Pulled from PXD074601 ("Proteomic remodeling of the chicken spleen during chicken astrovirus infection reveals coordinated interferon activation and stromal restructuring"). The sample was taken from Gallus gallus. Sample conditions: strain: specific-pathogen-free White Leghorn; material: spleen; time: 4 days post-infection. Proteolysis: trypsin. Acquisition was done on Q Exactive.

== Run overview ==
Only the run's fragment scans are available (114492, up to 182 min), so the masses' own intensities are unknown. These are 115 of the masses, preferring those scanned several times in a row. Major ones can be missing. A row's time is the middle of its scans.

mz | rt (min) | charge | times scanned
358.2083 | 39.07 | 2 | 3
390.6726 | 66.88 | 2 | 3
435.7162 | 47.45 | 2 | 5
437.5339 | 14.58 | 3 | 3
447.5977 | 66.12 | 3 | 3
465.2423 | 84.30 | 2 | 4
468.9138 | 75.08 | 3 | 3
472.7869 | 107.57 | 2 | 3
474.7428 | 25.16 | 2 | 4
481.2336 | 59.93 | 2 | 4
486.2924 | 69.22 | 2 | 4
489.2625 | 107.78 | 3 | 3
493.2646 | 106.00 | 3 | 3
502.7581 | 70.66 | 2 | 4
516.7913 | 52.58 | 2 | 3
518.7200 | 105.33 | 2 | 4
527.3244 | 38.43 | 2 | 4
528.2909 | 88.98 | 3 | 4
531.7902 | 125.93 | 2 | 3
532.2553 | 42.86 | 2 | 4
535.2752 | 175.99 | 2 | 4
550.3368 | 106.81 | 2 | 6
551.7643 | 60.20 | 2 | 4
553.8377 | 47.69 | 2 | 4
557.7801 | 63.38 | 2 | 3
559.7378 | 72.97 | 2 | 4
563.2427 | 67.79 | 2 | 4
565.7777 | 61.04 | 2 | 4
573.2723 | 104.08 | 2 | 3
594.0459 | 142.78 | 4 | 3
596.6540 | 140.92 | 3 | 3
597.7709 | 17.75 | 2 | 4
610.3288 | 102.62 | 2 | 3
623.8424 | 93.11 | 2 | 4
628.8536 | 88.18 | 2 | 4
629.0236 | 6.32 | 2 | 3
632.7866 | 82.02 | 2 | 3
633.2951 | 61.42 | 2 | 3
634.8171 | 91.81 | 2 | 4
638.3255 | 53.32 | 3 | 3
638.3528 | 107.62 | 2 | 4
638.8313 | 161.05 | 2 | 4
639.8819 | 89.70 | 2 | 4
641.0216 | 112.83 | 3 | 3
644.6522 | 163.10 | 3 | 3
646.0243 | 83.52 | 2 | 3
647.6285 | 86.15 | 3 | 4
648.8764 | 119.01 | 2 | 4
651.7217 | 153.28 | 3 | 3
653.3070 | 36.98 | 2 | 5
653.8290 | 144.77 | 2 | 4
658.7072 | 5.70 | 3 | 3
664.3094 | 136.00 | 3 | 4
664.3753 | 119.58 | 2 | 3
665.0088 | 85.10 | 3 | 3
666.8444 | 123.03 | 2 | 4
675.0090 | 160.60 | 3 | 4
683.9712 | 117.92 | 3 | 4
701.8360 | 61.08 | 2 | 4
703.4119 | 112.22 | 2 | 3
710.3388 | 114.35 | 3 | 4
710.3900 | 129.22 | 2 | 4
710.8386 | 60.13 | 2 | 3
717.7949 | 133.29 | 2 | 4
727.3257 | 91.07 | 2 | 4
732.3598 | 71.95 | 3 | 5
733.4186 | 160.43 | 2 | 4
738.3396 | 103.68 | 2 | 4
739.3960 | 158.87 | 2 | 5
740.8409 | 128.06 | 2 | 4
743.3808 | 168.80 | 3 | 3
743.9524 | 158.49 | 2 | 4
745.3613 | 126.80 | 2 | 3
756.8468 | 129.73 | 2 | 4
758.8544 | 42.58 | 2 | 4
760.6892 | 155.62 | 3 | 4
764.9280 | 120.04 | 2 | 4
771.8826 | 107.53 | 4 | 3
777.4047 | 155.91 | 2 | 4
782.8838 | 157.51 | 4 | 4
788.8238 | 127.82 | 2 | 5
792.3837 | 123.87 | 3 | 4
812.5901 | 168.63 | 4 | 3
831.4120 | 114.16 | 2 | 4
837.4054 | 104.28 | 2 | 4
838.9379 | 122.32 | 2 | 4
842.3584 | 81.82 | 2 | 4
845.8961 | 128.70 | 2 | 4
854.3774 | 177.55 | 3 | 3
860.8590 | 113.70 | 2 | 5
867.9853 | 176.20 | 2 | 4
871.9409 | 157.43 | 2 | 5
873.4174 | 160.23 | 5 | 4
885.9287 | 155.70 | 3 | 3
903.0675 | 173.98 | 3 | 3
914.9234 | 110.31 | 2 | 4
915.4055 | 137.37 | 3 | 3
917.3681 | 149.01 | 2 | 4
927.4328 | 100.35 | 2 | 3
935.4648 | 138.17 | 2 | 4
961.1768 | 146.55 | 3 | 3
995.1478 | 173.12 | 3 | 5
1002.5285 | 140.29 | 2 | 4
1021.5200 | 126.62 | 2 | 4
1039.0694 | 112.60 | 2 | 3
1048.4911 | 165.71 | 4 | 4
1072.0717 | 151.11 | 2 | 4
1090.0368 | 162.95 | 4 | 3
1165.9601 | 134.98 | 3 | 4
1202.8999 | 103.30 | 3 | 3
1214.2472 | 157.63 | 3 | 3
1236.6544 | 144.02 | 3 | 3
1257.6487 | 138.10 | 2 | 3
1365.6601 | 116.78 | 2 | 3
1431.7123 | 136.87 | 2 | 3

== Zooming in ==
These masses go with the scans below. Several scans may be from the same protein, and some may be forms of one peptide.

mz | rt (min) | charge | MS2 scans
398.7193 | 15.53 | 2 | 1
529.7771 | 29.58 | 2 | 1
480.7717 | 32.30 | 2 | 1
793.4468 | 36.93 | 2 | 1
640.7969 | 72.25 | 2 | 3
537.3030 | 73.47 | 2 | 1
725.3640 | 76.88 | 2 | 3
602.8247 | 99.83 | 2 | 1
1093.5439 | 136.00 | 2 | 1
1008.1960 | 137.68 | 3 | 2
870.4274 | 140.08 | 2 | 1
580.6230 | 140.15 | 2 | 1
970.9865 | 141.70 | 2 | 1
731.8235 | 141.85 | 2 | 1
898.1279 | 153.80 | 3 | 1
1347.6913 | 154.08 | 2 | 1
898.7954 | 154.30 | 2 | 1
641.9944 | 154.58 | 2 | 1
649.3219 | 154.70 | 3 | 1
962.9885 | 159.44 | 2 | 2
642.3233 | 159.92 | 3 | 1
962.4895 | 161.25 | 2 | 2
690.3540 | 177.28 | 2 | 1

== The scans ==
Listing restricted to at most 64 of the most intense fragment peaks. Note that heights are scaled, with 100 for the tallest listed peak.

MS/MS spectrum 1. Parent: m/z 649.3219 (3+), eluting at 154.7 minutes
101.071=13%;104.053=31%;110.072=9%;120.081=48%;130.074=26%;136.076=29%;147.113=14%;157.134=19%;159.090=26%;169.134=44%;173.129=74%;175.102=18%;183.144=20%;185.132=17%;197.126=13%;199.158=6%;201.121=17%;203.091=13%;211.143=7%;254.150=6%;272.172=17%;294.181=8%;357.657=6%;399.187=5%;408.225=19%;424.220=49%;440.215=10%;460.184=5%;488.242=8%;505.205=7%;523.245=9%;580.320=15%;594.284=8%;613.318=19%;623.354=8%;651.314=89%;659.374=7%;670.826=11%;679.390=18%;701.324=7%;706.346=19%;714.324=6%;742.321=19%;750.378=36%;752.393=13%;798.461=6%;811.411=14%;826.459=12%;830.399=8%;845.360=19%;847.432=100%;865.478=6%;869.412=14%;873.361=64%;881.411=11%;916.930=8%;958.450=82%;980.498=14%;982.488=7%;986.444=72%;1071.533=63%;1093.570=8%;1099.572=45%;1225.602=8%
Sequence: LAMQEFMILPVGADNFK plus a sodium ion in place of a proton (+21.982 Da), site not determined
Confidence: strong
Source protein: a variant or close relative of Alpha-enolase (ENO1, P51913)
Marked peaks: 101.071 = immonium Q | 104.053 = immonium M | 120.081 = immonium F | 147.113 = y1 | 157.134 = a2 | 169.134 = internal PV-CO | 185.132 = b2 | 197.126 = internal PV | 211.143 = internal LP | 254.150 = internal PVG | 294.181 = y2 | 408.225 = y3 | 424.220 = y8^2 | 440.215 = internal PVGAD | 523.245 = y4 | 594.284 = y5 | 651.314 = y6 | 714.324 = a6 | 742.321 = b6 | 750.378 = y7 | 830.399 = y8-NH3 | 845.360 = a7 | 847.432 = y8 | 873.361 = b7 | 881.411 = y15^2 | 916.930 = y16^2 | 958.450 = a8 | 986.444 = b8

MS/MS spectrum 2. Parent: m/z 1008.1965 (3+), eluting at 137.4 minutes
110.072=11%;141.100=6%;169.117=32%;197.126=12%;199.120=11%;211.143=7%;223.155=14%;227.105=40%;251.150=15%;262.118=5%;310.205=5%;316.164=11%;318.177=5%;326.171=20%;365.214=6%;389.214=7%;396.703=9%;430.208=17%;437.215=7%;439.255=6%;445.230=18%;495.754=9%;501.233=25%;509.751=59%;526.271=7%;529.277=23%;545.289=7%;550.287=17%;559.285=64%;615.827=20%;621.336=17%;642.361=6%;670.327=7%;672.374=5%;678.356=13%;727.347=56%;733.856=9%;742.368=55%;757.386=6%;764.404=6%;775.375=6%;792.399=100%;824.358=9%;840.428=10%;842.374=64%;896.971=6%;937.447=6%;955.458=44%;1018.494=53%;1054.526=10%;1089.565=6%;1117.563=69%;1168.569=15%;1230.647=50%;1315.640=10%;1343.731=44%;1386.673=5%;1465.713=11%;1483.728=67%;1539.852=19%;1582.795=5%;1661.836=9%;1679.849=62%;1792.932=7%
Sequence: HIADLAGNPEVILPVPAFNVIN[+0.9840]GGSHAGNK
Confidence: very strong
Source protein: Alpha-enolase (ENO1, P51913)
Marked peaks: 110.072 = immonium H | 211.143 = internal LP | 223.155 = a2 | 251.150 = b2 | 262.118 = internal FN | 316.164 = internal PAF | 318.177 = y3 | 326.171 = internal PEV | 389.214 = y4 | 396.703 = b8^2 | 430.208 = internal PAFN | 437.215 = b4 | 439.255 = internal PEVI | 445.230 = b9^2 | 501.233 = b10-NH3^2 | 509.751 = b10^2 | 526.271 = y5 | 529.277 = internal PAFNV | 559.285 = b11^2 | 615.827 = b12^2 | 621.336 = b6 | 642.361 = internal PAFNVI | 670.327 = y7 | 672.374 = b13^2 | 678.356 = b7 | 727.347 = y8 | 733.856 = y15-NH3^2 | 742.368 = y15^2 | 764.404 = a8 | 775.375 = b8-NH3 | 792.399 = b8 | 824.358 = y9-H2O | 840.428 = y17^2 | 842.374 = y9 | 896.971 = y18^2 | 937.447 = y10-H2O | 955.458 = y10 | 1018.494 = b10 | 1054.526 = y11 | 1089.565 = a11 | 1117.563 = b11 | 1168.569 = y12 | 1230.647 = b12 | 1315.640 = y13 | 1343.731 = b13 | 1386.673 = y14 | 1465.713 = y15-H2O | 1483.728 = y15 | 1539.852 = b15 | 1582.795 = y16 | 1661.836 = y17-H2O | 1679.849 = y17 | 1792.932 = y18

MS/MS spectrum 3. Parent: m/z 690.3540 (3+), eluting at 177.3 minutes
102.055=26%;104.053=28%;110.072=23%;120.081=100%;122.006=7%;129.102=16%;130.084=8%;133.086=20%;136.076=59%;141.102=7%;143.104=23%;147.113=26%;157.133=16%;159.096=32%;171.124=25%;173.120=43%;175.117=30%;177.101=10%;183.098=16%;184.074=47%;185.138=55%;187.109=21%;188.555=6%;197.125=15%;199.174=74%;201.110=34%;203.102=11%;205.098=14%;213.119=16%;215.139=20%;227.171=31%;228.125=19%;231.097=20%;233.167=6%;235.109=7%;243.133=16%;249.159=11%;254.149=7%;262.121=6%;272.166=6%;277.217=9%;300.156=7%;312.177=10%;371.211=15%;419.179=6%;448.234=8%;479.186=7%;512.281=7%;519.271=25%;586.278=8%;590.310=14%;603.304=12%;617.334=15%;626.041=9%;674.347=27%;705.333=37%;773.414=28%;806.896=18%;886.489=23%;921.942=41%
Sequence: ILTETEIDMHLVALAERD
Confidence: strong
Source protein: Proteasome subunit alpha type (PSMA6, F1NEQ6)
Marked peaks: 102.055 = immonium E | 104.053 = immonium M | 110.072 = immonium H | 227.171 = b2 | 419.179 = y3 | 512.281 = y9^2 | 586.278 = y5-NH3 | 603.304 = y5 | 674.347 = y6 | 773.414 = y7 | 806.896 = y14^2 | 886.489 = y8 | 921.942 = y16^2

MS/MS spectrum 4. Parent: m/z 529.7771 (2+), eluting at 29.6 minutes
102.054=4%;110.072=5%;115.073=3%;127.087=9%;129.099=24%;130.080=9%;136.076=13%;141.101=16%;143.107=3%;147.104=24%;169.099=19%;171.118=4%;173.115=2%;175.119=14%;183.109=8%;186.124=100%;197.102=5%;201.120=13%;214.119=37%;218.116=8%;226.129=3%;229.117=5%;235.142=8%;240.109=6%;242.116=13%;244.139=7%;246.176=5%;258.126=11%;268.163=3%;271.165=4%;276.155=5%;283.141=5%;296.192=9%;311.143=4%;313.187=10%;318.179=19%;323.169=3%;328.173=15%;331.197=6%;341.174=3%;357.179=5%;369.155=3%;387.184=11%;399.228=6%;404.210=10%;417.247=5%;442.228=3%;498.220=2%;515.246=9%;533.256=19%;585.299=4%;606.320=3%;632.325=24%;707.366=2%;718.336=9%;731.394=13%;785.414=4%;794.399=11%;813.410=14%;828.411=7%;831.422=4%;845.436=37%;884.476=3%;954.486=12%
Sequence: NVNVVEQEK
Confidence: very strong
Source protein: Alpha-enolase (ENO1, P51913)
Marked peaks: 102.054 = immonium E | 186.124 = a2 | 214.119 = b2 | 229.117 = internal VE | 258.126 = y4-H2O^2 | 276.155 = y2 | 313.187 = internal VNV | 357.179 = internal VEQ | 387.184 = y3-NH3 | 404.210 = y3 | 442.228 = internal NVVE | 515.246 = y4-H2O | 533.256 = y4 | 632.325 = y5 | 731.394 = y6 | 828.411 = y7-NH3 | 845.436 = y7

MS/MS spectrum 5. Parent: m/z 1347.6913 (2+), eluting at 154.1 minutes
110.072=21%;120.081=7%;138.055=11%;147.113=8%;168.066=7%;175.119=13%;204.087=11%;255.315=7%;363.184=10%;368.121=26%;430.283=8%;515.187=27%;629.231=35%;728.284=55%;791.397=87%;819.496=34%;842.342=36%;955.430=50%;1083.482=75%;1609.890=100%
Sequence: DDHFNVNIQPPVGELLLPVTMSEK as its M+2 isotope
Confidence: strong
Source protein: AP-3 complex subunit beta (AP3B1, A0A8V0YIV3)
Marked peaks: 110.072 = immonium H | 120.081 = immonium F | 147.113 = y1 | 363.184 = y3 | 368.121 = b3 | 515.187 = b4 | 629.231 = b5 | 791.397 = y7 | 842.342 = b7 | 955.430 = b8 | 1083.482 = b9 | 1609.890 = y15

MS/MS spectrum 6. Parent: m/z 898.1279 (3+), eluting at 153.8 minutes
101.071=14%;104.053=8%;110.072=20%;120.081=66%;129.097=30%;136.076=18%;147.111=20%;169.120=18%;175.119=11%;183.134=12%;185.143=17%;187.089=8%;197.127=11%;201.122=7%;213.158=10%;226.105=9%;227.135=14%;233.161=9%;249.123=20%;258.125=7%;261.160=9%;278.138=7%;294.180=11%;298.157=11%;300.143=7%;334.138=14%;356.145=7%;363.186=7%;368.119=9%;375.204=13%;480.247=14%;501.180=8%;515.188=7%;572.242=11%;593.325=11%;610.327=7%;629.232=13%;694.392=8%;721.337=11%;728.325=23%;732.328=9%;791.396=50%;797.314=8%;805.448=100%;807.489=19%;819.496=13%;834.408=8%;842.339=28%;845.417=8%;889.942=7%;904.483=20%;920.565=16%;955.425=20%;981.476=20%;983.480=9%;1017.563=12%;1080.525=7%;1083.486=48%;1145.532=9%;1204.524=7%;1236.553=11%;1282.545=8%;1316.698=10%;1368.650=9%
Sequence: DDHFNVNIQPPVGELLLPVTMSEK
Confidence: very strong
Source protein: AP-3 complex subunit beta (AP3B1, A0A8V0YIV3)
Marked peaks: 101.071 = immonium Q | 104.053 = immonium M | 110.072 = immonium H | 120.081 = immonium F | 147.111 = y1 | 197.127 = internal PV | 201.122 = internal VT | 294.180 = internal PPV | 356.145 = b6-NH3^2 | 363.186 = y3 | 368.119 = b3 | 480.247 = internal PPVGE | 515.188 = b4 | 593.325 = internal PPVGEL | 629.232 = b5 | 791.396 = y7 | 805.448 = y15^2 | 842.339 = b7 | 904.483 = y8 | 955.425 = b8 | 1017.563 = y9 | 1083.486 = b9 | 1316.698 = y12

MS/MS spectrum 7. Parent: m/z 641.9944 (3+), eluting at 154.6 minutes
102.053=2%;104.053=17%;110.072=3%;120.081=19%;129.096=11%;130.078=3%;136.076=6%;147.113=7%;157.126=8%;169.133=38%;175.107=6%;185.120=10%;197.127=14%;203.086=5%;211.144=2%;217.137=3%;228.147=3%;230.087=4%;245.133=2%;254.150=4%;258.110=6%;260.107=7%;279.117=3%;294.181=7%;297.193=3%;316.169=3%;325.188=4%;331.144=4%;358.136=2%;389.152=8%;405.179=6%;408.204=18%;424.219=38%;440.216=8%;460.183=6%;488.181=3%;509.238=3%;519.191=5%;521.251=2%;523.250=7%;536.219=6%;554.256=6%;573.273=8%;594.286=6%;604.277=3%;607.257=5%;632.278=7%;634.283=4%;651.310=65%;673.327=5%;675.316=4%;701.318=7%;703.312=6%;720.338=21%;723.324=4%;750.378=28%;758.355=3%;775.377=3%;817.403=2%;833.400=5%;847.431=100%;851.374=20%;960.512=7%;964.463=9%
Relative to scan 1, this peptide measures about 21.98 Da lighter. Recurring here: scan 1's y1, y2, y4, y5, y6, y7, y8 and y8^2. Moved by the same mass: scan 1's b6 to 720.338, b7 to 851.374, b8 to 964.463.
Sequence: LAMQEFMILPVGADNFK
Confidence: very strong
Source protein: a variant or close relative of Alpha-enolase (ENO1, P51913)
Marked peaks: 104.053 = immonium M | 120.081 = immonium F | 147.113 = y1 | 169.133 = internal PV-CO | 197.127 = internal PV | 203.086 = internal AM | 211.144 = internal LP | 217.137 = internal MI-CO | 245.133 = internal MI | 254.150 = internal PVG | 258.110 = internal QE | 260.107 = internal MQ | 279.117 = internal FM | 294.181 = y2 | 316.169 = b3 | 325.188 = internal PVGA | 331.144 = internal AMQ | 358.136 = internal GADN | 405.179 = internal QEF | 424.219 = y8^2 | 440.216 = internal PVGAD | 460.183 = internal AMQE | 523.250 = y4 | 536.219 = internal MQEF | 554.256 = internal PVGADN | 573.273 = b5 | 594.286 = y5 | 634.283 = y6-NH3 | 651.310 = y6 | 703.312 = b6-NH3 | 720.338 = b6 | 750.378 = y7 | 847.431 = y8 | 851.374 = b7 | 960.512 = y9 | 964.463 = b8

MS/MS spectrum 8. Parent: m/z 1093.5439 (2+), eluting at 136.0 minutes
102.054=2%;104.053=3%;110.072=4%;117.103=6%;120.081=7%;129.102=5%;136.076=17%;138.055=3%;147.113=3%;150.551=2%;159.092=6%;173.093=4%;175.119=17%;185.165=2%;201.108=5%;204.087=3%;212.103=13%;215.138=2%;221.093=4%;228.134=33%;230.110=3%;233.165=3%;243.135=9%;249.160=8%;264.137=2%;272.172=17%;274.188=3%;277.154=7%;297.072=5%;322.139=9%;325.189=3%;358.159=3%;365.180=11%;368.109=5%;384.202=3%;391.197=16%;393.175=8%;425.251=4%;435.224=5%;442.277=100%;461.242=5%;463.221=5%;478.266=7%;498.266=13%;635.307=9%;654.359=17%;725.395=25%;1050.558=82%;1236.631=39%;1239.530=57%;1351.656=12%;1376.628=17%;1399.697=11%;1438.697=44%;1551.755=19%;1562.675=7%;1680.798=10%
Sequence: ATGYLELSDWPEVAPDPAVR
Confidence: very strong
Source protein: AP-3 complex subunit beta (AP3B1, A0A8V0YIV3)
Marked peaks: 102.054 = immonium E | 136.076 = immonium Y | 159.092 = immonium W | 173.093 = b2 | 175.119 = y1 | 212.103 = b3-H2O | 215.138 = internal LE-CO | 221.093 = internal GY | 230.110 = b3 | 243.135 = internal LE | 249.160 = internal YL-CO | 274.188 = y2 | 277.154 = internal YL | 322.139 = internal TGY | 365.180 = a4 | 393.175 = b4 | 425.251 = y4-NH3 | 435.224 = internal TGYL | 442.277 = y4 | 463.221 = internal GYLE | 635.307 = b6 | 654.359 = y6 | 725.395 = y7 | 1050.558 = y10 | 1236.631 = y11 | 1351.656 = y12 | 1438.697 = y13 | 1551.755 = y14 | 1680.798 = y15

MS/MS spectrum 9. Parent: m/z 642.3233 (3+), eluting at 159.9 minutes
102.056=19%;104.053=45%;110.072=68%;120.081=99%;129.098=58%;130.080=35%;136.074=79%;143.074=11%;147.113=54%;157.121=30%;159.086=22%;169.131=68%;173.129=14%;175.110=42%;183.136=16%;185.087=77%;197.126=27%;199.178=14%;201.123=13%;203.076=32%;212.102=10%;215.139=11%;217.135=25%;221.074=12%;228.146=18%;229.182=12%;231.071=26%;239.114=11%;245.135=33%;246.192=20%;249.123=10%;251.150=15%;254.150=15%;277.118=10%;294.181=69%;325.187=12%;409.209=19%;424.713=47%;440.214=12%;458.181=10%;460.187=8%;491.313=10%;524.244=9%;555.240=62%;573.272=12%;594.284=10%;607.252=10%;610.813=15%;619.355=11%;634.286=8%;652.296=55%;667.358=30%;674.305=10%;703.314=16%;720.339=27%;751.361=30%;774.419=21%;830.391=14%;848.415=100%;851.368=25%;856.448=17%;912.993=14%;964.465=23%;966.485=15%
Against scan 7, this peptide measures about 0.99 Da heavier. Recurring here: scan 7's b5, b6, b8, y1 and y2. Shifted by that mass, divided by the ion's charge: scan 7's y6 to 652.296, y7 to 751.361, y8 to 848.415, y8^2 to 424.713.
Sequence: LAMQEFMILPVGADN[+0.9840]FK
Confidence: very strong
Source protein: a variant or close relative of Alpha-enolase (ENO1, P51913)
Marked peaks: 102.056 = immonium E | 104.053 = immonium M | 120.081 = immonium F | 147.113 = y1 | 254.150 = internal PVG | 294.181 = y2 | 325.187 = internal PVGA | 409.209 = y3 | 424.713 = y8^2 | 440.214 = internal PVGAD | 460.187 = internal AMQE | 555.240 = internal PVGADN[+0.9840] | 573.272 = b5 | 634.286 = y6-H2O | 652.296 = y6 | 703.314 = b6-NH3 | 720.339 = b6 | 751.361 = y7 | 848.415 = y8 | 964.465 = b8

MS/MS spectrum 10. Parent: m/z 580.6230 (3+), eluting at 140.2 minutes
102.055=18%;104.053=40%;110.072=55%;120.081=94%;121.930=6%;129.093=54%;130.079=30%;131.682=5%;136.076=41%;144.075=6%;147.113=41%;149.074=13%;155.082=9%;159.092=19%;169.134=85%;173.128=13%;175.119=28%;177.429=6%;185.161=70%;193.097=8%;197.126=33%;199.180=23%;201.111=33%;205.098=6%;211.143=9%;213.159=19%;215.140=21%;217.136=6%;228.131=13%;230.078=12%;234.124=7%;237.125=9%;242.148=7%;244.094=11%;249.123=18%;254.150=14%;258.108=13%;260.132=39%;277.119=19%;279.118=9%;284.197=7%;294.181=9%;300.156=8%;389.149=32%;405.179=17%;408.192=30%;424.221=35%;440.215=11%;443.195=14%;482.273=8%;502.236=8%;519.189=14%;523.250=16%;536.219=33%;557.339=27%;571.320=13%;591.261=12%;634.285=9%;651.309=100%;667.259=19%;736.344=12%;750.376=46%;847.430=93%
Relative to scan 7, this peptide measures about 184.11 Da lighter. Shared peaks include that scan's y1, y2, y4, y6, y7, y8 and y8^2. Shifted by that mass: that scan's b5 to 389.149 (b3 here), b6 to 536.219 (b4 here), b7 to 667.259 (b5 here).
Sequence: MQEFMILPVGADNFK
Confidence: very strong
Source protein: a variant or close relative of Alpha-enolase (ENO1, P51913)
Marked peaks: 102.055 = immonium E | 104.053 = immonium M | 120.081 = immonium F | 147.113 = y1 | 244.094 = internal GAD | 254.150 = internal PVG | 294.181 = y2 | 389.149 = b3 | 405.179 = internal QEF | 424.221 = y8^2 | 440.215 = internal PVGAD | 519.189 = b4-NH3 | 523.250 = y4 | 536.219 = b4 | 634.285 = y6-NH3 | 651.309 = y6 | 667.259 = b5 | 750.376 = y7 | 847.430 = y8

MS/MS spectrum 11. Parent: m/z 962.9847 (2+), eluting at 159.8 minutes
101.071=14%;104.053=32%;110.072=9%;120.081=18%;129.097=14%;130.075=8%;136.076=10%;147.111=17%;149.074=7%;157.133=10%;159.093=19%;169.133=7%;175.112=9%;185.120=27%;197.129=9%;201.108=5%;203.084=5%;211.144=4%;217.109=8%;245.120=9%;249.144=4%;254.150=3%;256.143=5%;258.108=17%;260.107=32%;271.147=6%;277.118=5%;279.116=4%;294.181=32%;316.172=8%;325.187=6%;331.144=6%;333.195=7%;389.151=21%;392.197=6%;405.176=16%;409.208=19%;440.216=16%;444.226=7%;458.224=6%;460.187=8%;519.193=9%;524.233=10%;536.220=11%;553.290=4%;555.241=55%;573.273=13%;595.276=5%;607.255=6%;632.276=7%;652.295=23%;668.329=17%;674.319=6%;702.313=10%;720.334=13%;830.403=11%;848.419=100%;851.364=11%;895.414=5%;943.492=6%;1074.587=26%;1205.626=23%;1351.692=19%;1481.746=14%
Same neutral mass as scan 9, at another charge and at about the same time. Shared peaks include scan 9's b5, b6, y1, y2, y3, y6 and y8.
Sequence: LAMQEFMILPVGADN[+0.9840]FK
Confidence: very strong
Source protein: a variant or close relative of Alpha-enolase (ENO1, P51913)
Marked peaks: 101.071 = immonium Q | 104.053 = immonium M | 120.081 = immonium F | 147.111 = y1 | 157.133 = a2 | 169.133 = internal PV-CO | 197.129 = internal PV | 203.084 = internal AM | 211.144 = internal LP | 254.150 = internal PVG | 258.108 = internal QE | 260.107 = internal MQ | 277.118 = internal EF | 279.116 = internal FM | 294.181 = y2 | 316.172 = b3 | 325.187 = internal PVGA | 331.144 = internal AMQ | 389.151 = internal MQE | 405.176 = internal QEF | 409.208 = y3 | 440.216 = internal PVGAD | 444.226 = b4 | 460.187 = internal AMQE | 524.233 = y4 | 536.220 = internal MQEF | 555.241 = internal PVGADN[+0.9840] | 573.273 = b5 | 595.276 = y5 | 652.295 = y6 | 668.329 = y12-NH3^2 | 720.334 = b6 | 830.403 = y8-H2O | 848.419 = y8 | 851.364 = b7 | 943.492 = y9-H2O | 1074.587 = y10 | 1205.626 = y11 | 1481.746 = y13

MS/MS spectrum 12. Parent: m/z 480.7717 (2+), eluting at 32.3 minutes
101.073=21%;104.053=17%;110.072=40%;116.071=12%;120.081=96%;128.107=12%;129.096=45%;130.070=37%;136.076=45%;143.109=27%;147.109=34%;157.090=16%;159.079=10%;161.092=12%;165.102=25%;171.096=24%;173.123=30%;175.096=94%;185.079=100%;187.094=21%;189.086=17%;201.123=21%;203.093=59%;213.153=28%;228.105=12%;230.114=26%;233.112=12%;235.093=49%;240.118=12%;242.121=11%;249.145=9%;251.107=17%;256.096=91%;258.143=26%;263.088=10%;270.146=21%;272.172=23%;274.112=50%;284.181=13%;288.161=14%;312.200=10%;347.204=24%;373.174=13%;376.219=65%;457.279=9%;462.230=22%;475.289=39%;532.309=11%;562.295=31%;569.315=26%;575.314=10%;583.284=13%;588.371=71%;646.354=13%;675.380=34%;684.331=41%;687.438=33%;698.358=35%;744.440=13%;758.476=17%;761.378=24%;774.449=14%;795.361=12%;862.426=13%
Sequence: DSAVIVTQK
Confidence: very strong
Source protein: Proteasome subunit alpha type (PSMA6, F1NEQ6)
Marked peaks: 256.096 = b3-H2O | 258.143 = y2-NH3 | 373.174 = b4 | 376.219 = y3 | 457.279 = y4-H2O | 475.289 = y4 | 588.371 = y5 | 687.438 = y6 | 758.476 = y7

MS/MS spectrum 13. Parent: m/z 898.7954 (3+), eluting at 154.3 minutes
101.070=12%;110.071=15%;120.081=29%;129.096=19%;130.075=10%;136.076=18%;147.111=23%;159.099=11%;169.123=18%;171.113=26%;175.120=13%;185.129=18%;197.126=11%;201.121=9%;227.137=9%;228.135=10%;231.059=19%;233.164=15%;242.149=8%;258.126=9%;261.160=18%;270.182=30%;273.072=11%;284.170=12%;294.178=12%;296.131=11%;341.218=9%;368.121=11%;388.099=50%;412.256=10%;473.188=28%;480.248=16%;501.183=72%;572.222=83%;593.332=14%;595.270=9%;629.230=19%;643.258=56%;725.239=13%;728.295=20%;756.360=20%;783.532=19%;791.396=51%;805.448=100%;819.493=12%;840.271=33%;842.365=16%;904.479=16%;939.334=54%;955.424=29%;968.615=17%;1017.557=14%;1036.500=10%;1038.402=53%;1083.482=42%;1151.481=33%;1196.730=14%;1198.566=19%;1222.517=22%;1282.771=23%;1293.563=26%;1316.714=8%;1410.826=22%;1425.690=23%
Sequence: DDHFNVNIQPPVGELLLPVTMSEK as its M+2 isotope
Confidence: very strong
Source protein: AP-3 complex subunit beta (AP3B1, A0A8V0YIV3)
Marked peaks: 101.070 = immonium Q | 110.071 = immonium H | 120.081 = immonium F | 147.111 = y1 | 231.059 = b2 | 368.121 = b3 | 593.332 = internal PPVGEL | 595.270 = y5 | 629.230 = b5 | 728.295 = b6 | 791.396 = y7 | 805.448 = y15^2 | 904.479 = y8 | 955.424 = b8 | 1017.557 = y9 | 1083.482 = b9 | 1316.714 = y12

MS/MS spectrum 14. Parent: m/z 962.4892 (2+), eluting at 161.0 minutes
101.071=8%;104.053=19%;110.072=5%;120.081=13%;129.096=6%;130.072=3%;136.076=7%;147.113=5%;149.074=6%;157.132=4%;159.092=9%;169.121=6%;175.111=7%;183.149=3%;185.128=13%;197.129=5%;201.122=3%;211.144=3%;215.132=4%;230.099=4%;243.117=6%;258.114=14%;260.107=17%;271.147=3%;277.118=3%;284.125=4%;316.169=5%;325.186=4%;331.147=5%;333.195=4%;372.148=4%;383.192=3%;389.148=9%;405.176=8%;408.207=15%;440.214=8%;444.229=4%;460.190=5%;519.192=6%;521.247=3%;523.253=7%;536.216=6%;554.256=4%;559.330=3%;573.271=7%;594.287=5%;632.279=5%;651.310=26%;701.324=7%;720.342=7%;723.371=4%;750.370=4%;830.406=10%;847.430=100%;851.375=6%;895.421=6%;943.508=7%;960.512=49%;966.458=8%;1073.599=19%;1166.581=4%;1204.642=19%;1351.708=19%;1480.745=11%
The same neutral mass as scan 7, in a different charge state, but 6 min later. Recurring here: scan 7's b7, y1, y4, y5, y6, y7, y8 and y9.
Sequence: LAMQEFMILPVGADNFK
Confidence: very strong
Source protein: a variant or close relative of Alpha-enolase (ENO1, P51913)
Marked peaks: 101.071 = immonium Q | 104.053 = immonium M | 120.081 = immonium F | 147.113 = y1 | 157.132 = a2 | 183.149 = internal LP-CO | 185.128 = b2 | 197.129 = internal PV | 211.144 = internal LP | 260.107 = internal MQ | 277.118 = internal EF | 316.169 = b3 | 325.186 = internal PVGA | 389.148 = internal MQE | 405.176 = internal QEF | 440.214 = internal PVGAD | 444.229 = b4 | 523.253 = y4 | 536.216 = internal MQEF | 554.256 = internal PVGADN | 573.271 = b5 | 594.287 = y5 | 651.310 = y6 | 720.342 = b6 | 750.370 = y7 | 830.406 = y8-NH3 | 847.430 = y8 | 851.375 = b7 | 960.512 = y9 | 1073.599 = y10 | 1204.642 = y11 | 1351.708 = y12 | 1480.745 = y13

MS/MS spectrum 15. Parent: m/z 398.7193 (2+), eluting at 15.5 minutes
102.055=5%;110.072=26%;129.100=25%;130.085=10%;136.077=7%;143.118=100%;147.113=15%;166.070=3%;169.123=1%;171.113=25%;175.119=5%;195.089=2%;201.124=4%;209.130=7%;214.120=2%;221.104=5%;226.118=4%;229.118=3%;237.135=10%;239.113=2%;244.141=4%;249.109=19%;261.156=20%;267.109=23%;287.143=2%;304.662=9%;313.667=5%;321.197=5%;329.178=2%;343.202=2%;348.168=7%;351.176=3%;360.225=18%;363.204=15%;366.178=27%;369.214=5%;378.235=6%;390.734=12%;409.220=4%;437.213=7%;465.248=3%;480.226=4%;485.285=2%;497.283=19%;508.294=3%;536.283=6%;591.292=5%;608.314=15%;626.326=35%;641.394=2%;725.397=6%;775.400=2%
Sequence: AVEHVNK
Confidence: very strong
Source protein: Alpha-enolase (ENO1, P51913)
Marked peaks: 102.055 = immonium E | 110.072 = immonium H | 130.085 = y1-NH3 | 143.118 = a2 | 147.113 = y1 | 171.113 = b2 | 201.124 = internal VE-CO | 214.120 = internal VN | 229.118 = internal VE | 237.135 = internal HV | 239.113 = internal EH-CO | 261.156 = y2 | 267.109 = internal EH | 304.662 = y5-H2O^2 | 313.667 = y5^2 | 348.168 = internal VEH-H2O | 351.176 = internal HVN | 360.225 = y3 | 363.204 = y6^2 | 366.178 = internal VEH | 409.220 = a4 | 437.213 = b4 | 465.248 = internal VEHV | 497.283 = y4 | 536.283 = b5 | 608.314 = y5-H2O | 626.326 = y5 | 725.397 = y6

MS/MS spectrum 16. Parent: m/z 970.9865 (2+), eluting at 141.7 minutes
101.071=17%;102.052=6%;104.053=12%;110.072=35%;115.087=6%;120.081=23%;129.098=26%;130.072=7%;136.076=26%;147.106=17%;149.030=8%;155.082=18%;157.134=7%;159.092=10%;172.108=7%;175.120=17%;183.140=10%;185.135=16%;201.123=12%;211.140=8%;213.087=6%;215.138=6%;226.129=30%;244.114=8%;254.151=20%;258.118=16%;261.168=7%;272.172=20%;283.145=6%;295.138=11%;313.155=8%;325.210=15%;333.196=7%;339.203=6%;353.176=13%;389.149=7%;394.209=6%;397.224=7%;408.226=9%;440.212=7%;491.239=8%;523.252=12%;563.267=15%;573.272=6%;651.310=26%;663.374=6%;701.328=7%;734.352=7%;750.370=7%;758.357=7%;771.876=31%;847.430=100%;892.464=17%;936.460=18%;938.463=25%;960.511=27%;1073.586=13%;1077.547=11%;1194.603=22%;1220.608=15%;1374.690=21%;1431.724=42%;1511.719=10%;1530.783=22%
Sequence: LAMQEFM[+15.9949]ILPVGADNFK as its M+1 isotope
Confidence: strong
Source protein: a variant or close relative of Alpha-enolase (ENO1, P51913)
Marked peaks: 101.071 = immonium Q | 104.053 = immonium M | 120.081 = immonium F | 157.134 = a2 | 254.151 = internal PVG | 389.149 = internal MQE | 408.226 = y3 | 440.212 = internal PVGAD | 523.252 = y4 | 573.272 = b5 | 651.310 = y6 | 750.370 = y7 | 847.430 = y8 | 960.511 = y9 | 1073.586 = y10

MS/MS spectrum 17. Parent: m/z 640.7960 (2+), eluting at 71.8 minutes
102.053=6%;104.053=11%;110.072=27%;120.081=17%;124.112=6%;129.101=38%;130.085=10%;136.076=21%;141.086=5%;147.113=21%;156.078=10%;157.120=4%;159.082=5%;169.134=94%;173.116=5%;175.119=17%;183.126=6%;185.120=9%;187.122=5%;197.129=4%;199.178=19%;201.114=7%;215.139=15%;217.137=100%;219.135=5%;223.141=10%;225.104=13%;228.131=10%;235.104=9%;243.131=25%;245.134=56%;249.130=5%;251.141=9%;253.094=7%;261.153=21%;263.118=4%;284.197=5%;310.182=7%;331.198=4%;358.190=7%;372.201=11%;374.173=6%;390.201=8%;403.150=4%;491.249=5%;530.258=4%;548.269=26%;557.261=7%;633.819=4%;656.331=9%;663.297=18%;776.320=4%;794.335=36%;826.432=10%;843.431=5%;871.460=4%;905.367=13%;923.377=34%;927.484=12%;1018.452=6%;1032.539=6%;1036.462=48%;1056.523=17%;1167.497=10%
Sequence: LMLEMDGTENK
Confidence: very strong
Source protein: Alpha-enolase (ENO1, P51913) (or a close relative)
Marked peaks: 104.053 = immonium M | 129.101 = y1-H2O | 130.085 = y1-NH3 | 147.113 = y1 | 217.137 = a2 | 245.134 = b2 | 261.153 = y2 | 374.173 = internal MLE | 390.201 = y3 | 403.150 = internal DGTE | 491.249 = y4 | 530.258 = y5-H2O | 548.269 = y5 | 663.297 = y6 | 776.320 = y7-H2O | 794.335 = y7 | 905.367 = y8-H2O | 923.377 = y8 | 1018.452 = y9-H2O | 1036.462 = y9 | 1167.497 = y10

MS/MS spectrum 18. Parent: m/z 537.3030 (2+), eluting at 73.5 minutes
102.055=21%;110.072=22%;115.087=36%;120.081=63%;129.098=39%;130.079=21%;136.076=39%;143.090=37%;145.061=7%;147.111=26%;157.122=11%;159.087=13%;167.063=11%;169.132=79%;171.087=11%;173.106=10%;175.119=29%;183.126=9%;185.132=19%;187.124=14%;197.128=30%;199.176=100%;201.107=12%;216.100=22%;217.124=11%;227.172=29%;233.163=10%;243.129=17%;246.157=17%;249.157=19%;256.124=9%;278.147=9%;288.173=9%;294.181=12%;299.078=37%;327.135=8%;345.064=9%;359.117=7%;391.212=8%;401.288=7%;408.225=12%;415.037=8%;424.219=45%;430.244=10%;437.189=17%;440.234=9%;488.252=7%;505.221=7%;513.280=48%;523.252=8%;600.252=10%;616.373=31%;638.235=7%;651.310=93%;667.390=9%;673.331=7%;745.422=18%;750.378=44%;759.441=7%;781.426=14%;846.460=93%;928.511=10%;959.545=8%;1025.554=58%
Against scan 10, this peptide measures about 666.26 Da lighter. The peaks in common include that scan's y1, y2, y4, y6, y7 and y8^2.
Sequence: ILPVGADNFK
Confidence: very strong
Source protein: a variant or close relative of Alpha-enolase (ENO1, P51913)
Marked peaks: 120.081 = immonium F | 147.111 = y1 | 227.172 = b2 | 294.181 = y2 | 408.225 = y3 | 424.219 = y8^2 | 523.252 = y4 | 651.310 = y6 | 750.378 = y7

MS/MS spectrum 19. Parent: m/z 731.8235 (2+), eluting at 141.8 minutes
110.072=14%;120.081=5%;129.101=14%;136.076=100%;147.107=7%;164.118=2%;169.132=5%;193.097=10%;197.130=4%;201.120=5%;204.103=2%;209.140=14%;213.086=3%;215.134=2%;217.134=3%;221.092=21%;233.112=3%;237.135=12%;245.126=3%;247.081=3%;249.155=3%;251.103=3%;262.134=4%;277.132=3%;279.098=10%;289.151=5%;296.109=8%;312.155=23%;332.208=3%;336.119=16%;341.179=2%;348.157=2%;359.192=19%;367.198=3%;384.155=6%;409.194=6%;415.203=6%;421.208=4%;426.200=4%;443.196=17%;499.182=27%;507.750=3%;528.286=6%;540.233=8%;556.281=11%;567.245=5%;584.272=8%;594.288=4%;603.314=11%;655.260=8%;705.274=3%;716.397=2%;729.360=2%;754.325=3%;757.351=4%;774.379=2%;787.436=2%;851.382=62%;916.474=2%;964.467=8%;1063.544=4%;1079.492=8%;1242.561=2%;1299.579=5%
Sequence: YGYDIPVDMLC[+45.9877]K
Confidence: very strong
Source protein: Proteasome subunit alpha type (PSMA6, F1NEQ6)
Marked peaks: 129.101 = y1-H2O | 136.076 = immonium Y | 169.132 = internal PV-CO | 193.097 = a2 | 197.130 = internal PV | 221.092 = b2 | 251.103 = internal YD-CO | 279.098 = internal YD | 296.109 = y2 | 312.155 = internal PVD | 336.119 = internal GYD | 384.155 = b3 | 409.194 = y3 | 443.196 = internal PVDM | 499.182 = b4 | 540.233 = y4 | 556.281 = internal PVDML | 655.260 = y5 | 705.274 = internal PVDMLC[+45.9877] | 754.325 = y6 | 851.382 = y7 | 964.467 = y8 | 1079.492 = y9 | 1242.561 = y10 | 1299.579 = y11
Looks chimeric with: HVLEDYKEIFEALPFPDK (3+), giving 237.135 = b2 | 359.192 = y3 | 594.288 = b5 | 603.314 = y5 | 716.397 = y6 | 757.351 = b6 | 787.436 = y7 | 916.474 = y8 | 1063.544 = y9

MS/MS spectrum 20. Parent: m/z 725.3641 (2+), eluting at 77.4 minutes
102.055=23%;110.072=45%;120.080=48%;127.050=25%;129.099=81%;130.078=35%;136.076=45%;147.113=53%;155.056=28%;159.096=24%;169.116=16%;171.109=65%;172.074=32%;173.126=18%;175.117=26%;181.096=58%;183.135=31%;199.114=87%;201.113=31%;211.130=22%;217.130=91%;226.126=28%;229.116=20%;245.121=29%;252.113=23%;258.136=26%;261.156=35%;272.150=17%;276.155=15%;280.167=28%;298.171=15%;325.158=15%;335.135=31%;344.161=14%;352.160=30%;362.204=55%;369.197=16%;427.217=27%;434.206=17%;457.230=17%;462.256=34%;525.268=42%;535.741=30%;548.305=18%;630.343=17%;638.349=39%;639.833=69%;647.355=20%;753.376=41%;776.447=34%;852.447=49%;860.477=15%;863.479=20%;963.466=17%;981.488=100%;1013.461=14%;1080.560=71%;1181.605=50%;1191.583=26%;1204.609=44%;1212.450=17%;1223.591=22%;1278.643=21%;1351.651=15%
Sequence: GNPTVEVDLYTNK
Confidence: very strong
Source protein: Alpha-enolase (ENO1, P51913)
Marked peaks: 102.055 = immonium E | 136.076 = immonium Y | 147.113 = y1 | 172.074 = b2 | 261.156 = y2 | 352.160 = b4-H2O | 362.204 = y3 | 427.217 = internal PTVE | 457.230 = internal EVDL | 525.268 = y4 | 638.349 = y5 | 639.833 = y11^2 | 753.376 = y6 | 852.447 = y7 | 981.488 = y8 | 1080.560 = y9 | 1181.605 = y10

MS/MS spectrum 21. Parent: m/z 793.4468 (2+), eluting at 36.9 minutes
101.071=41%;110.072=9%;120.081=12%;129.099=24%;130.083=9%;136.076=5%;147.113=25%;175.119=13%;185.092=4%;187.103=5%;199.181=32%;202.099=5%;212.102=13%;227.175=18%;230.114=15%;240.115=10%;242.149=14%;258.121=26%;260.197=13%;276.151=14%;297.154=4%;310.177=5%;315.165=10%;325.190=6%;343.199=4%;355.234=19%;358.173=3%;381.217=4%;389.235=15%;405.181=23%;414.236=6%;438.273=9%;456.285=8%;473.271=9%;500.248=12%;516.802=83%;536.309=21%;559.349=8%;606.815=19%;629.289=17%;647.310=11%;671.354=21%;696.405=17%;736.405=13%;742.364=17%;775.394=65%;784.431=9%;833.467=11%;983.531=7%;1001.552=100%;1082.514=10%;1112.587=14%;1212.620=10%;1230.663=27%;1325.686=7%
Sequence: LLQTQPAHHGEIIK as its M+1 isotope
Confidence: very strong
Source protein: AP-3 complex subunit beta (AP3B1, A0A8V0YIV3)
Marked peaks: 101.071 = immonium Q | 110.072 = immonium H | 147.113 = y1 | 199.181 = a2 | 212.102 = internal QT-H2O | 227.175 = b2 | 230.114 = internal QT | 242.149 = internal LQ | 260.197 = y2 | 297.154 = internal QPA | 325.190 = internal LQT-H2O | 343.199 = internal LQT | 355.234 = b3 | 358.173 = internal QTQ | 438.273 = b4-H2O | 456.285 = b4 | 559.349 = y5 | 606.815 = b11^2 | 671.354 = y12-NH3^2 | 696.405 = y6 | 736.405 = y13^2 | 784.431 = precursor-NH3^2 | 833.467 = y7 | 983.531 = y9-H2O | 1001.552 = y9 | 1112.587 = y10-NH3 | 1212.620 = b11 | 1230.663 = y11 | 1325.686 = b12

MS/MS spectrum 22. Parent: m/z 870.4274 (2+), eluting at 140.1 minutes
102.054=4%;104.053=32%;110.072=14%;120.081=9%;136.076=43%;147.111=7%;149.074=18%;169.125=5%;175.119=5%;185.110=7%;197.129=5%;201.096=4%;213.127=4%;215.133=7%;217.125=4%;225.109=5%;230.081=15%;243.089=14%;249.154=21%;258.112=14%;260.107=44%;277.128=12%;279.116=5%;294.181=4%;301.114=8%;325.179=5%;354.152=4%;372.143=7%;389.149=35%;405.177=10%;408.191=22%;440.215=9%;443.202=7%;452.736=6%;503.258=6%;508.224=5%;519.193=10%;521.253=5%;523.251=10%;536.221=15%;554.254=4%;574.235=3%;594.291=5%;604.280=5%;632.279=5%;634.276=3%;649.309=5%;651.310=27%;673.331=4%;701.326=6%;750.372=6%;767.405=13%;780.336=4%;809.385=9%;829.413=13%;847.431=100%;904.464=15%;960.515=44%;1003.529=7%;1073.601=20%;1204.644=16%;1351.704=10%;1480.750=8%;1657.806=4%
Same neutral mass as scan 10, at another charge and at about the same time. Recurring here: scan 10's b3, b4, y1, y2, y4, y6, y7 and y8.
Sequence: MQEFMILPVGADNFK
Confidence: very strong
Source protein: a variant or close relative of Alpha-enolase (ENO1, P51913)
Marked peaks: 102.054 = immonium E | 104.053 = immonium M | 120.081 = immonium F | 147.111 = y1 | 197.129 = internal PV | 260.107 = b2 | 279.116 = internal FM | 294.181 = y2 | 301.114 = internal ADN | 389.149 = b3 | 405.177 = internal QEF | 440.215 = internal PVGAD | 508.224 = a4 | 519.193 = b4-NH3 | 523.251 = y4 | 536.221 = b4 | 554.254 = internal PVGADN | 594.291 = y5 | 634.276 = y6-NH3 | 651.310 = y6 | 750.372 = y7 | 780.336 = b6 | 829.413 = y8-H2O | 847.431 = y8 | 960.515 = y9 | 1073.601 = y10 | 1204.644 = y11 | 1351.704 = y12 | 1480.750 = y13

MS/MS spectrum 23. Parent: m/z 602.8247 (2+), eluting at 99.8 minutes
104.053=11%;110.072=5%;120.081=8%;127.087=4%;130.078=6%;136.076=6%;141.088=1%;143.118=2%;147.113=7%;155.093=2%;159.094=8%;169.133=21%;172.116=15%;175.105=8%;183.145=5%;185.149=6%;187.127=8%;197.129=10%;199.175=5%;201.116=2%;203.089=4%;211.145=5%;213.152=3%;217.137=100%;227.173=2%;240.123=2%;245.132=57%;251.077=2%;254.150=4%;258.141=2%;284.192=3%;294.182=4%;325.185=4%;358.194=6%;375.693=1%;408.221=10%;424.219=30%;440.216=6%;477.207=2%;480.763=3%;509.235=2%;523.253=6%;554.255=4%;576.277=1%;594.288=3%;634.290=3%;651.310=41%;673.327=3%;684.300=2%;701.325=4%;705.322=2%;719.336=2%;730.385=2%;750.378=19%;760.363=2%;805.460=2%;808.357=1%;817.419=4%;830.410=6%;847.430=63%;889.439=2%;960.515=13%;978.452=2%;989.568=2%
Relative to scan 18, this peptide measures about 131.04 Da heavier. Recurring here: scan 18's y1, y2, y3, y4, y6, y7 and y8^2.
Sequence: MILPVGADNFK
Confidence: very strong
Source protein: a variant or close relative of Alpha-enolase (ENO1, P51913)
Marked peaks: 104.053 = immonium M | 120.081 = immonium F | 147.113 = y1 | 169.133 = internal PV-CO | 197.129 = internal PV | 211.145 = internal LP | 217.137 = a2 | 227.173 = internal IL | 245.132 = b2 | 254.150 = internal PVG | 294.182 = y2 | 325.185 = internal PVGA | 375.693 = y7^2 | 408.221 = y3 | 424.219 = y8^2 | 440.216 = internal PVGAD | 480.763 = y9^2 | 523.253 = y4 | 554.255 = internal PVGADN | 576.277 = y5-H2O | 594.288 = y5 | 651.310 = y6 | 750.378 = y7 | 830.410 = y8-NH3 | 847.430 = y8 | 960.515 = y9

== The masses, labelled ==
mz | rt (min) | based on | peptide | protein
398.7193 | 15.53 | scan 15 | AVEHVNK | ENO1
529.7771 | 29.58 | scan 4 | NVNVVEQEK | ENO1
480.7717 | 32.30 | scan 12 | DSAVIVTQK | PSMA6
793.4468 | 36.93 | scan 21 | LLQTQPAHHGEIIK as its M+1 isotope | AP3B1
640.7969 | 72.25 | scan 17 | LMLEMDGTENK | ENO1 (or a close relative)
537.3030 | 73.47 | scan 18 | ILPVGADNFK | a variant or close relative of ENO1
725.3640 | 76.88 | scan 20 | GNPTVEVDLYTNK | ENO1
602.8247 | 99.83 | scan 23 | MILPVGADNFK | a variant or close relative of ENO1
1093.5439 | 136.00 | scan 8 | ATGYLELSDWPEVAPDPAVR | AP3B1
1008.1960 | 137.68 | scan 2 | HIADLAGNPEVILPVPAFNVIN[+0.9840]GGSHAGNK | ENO1
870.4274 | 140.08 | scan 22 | MQEFMILPVGADNFK | a variant or close relative of ENO1
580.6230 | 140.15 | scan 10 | MQEFMILPVGADNFK | a variant or close relative of ENO1
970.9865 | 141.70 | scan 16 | LAMQEFM[+15.9949]ILPVGADNFK as its M+1 isotope | a variant or close relative of ENO1
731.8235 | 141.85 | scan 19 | YGYDIPVDMLC[+45.9877]K | PSMA6
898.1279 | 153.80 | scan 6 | DDHFNVNIQPPVGELLLPVTMSEK | AP3B1
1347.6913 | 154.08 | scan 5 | DDHFNVNIQPPVGELLLPVTMSEK as its M+2 isotope | AP3B1
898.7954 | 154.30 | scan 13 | DDHFNVNIQPPVGELLLPVTMSEK as its M+2 isotope | AP3B1
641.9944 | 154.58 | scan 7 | LAMQEFMILPVGADNFK | a variant or close relative of ENO1
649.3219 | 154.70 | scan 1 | LAMQEFMILPVGADNFK plus a sodium ion in place of a proton (+21.982 Da), site not determined | a variant or close relative of ENO1
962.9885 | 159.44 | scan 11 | LAMQEFMILPVGADN[+0.9840]FK | a variant or close relative of ENO1
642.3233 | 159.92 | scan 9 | LAMQEFMILPVGADN[+0.9840]FK | a variant or close relative of ENO1
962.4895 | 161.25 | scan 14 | LAMQEFMILPVGADNFK | a variant or close relative of ENO1
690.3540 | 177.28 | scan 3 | ILTETEIDMHLVALAERD | PSMA6

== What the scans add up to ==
- Scans 1, 2, 4, 7, 9, 10, 11, 14, 15, 16, 17, 18, 20, 22 and 23: 9 peptides of Alpha-enolase (ENO1, P51913) or of its close relatives.
- Scans 3, 12 and 19: 3 peptides of Proteasome subunit alpha type (PSMA6, F1NEQ6). These scans cover residues 46-54, 105-116 and 229-246 of its 246 residues.
- Scans 5, 6, 8, 13 and 21: 3 peptides of AP-3 complex subunit beta (AP3B1, A0A8V0YIV3). These scans cover residues 484-497, 646-665 and 987-1010 of its 1113 residues.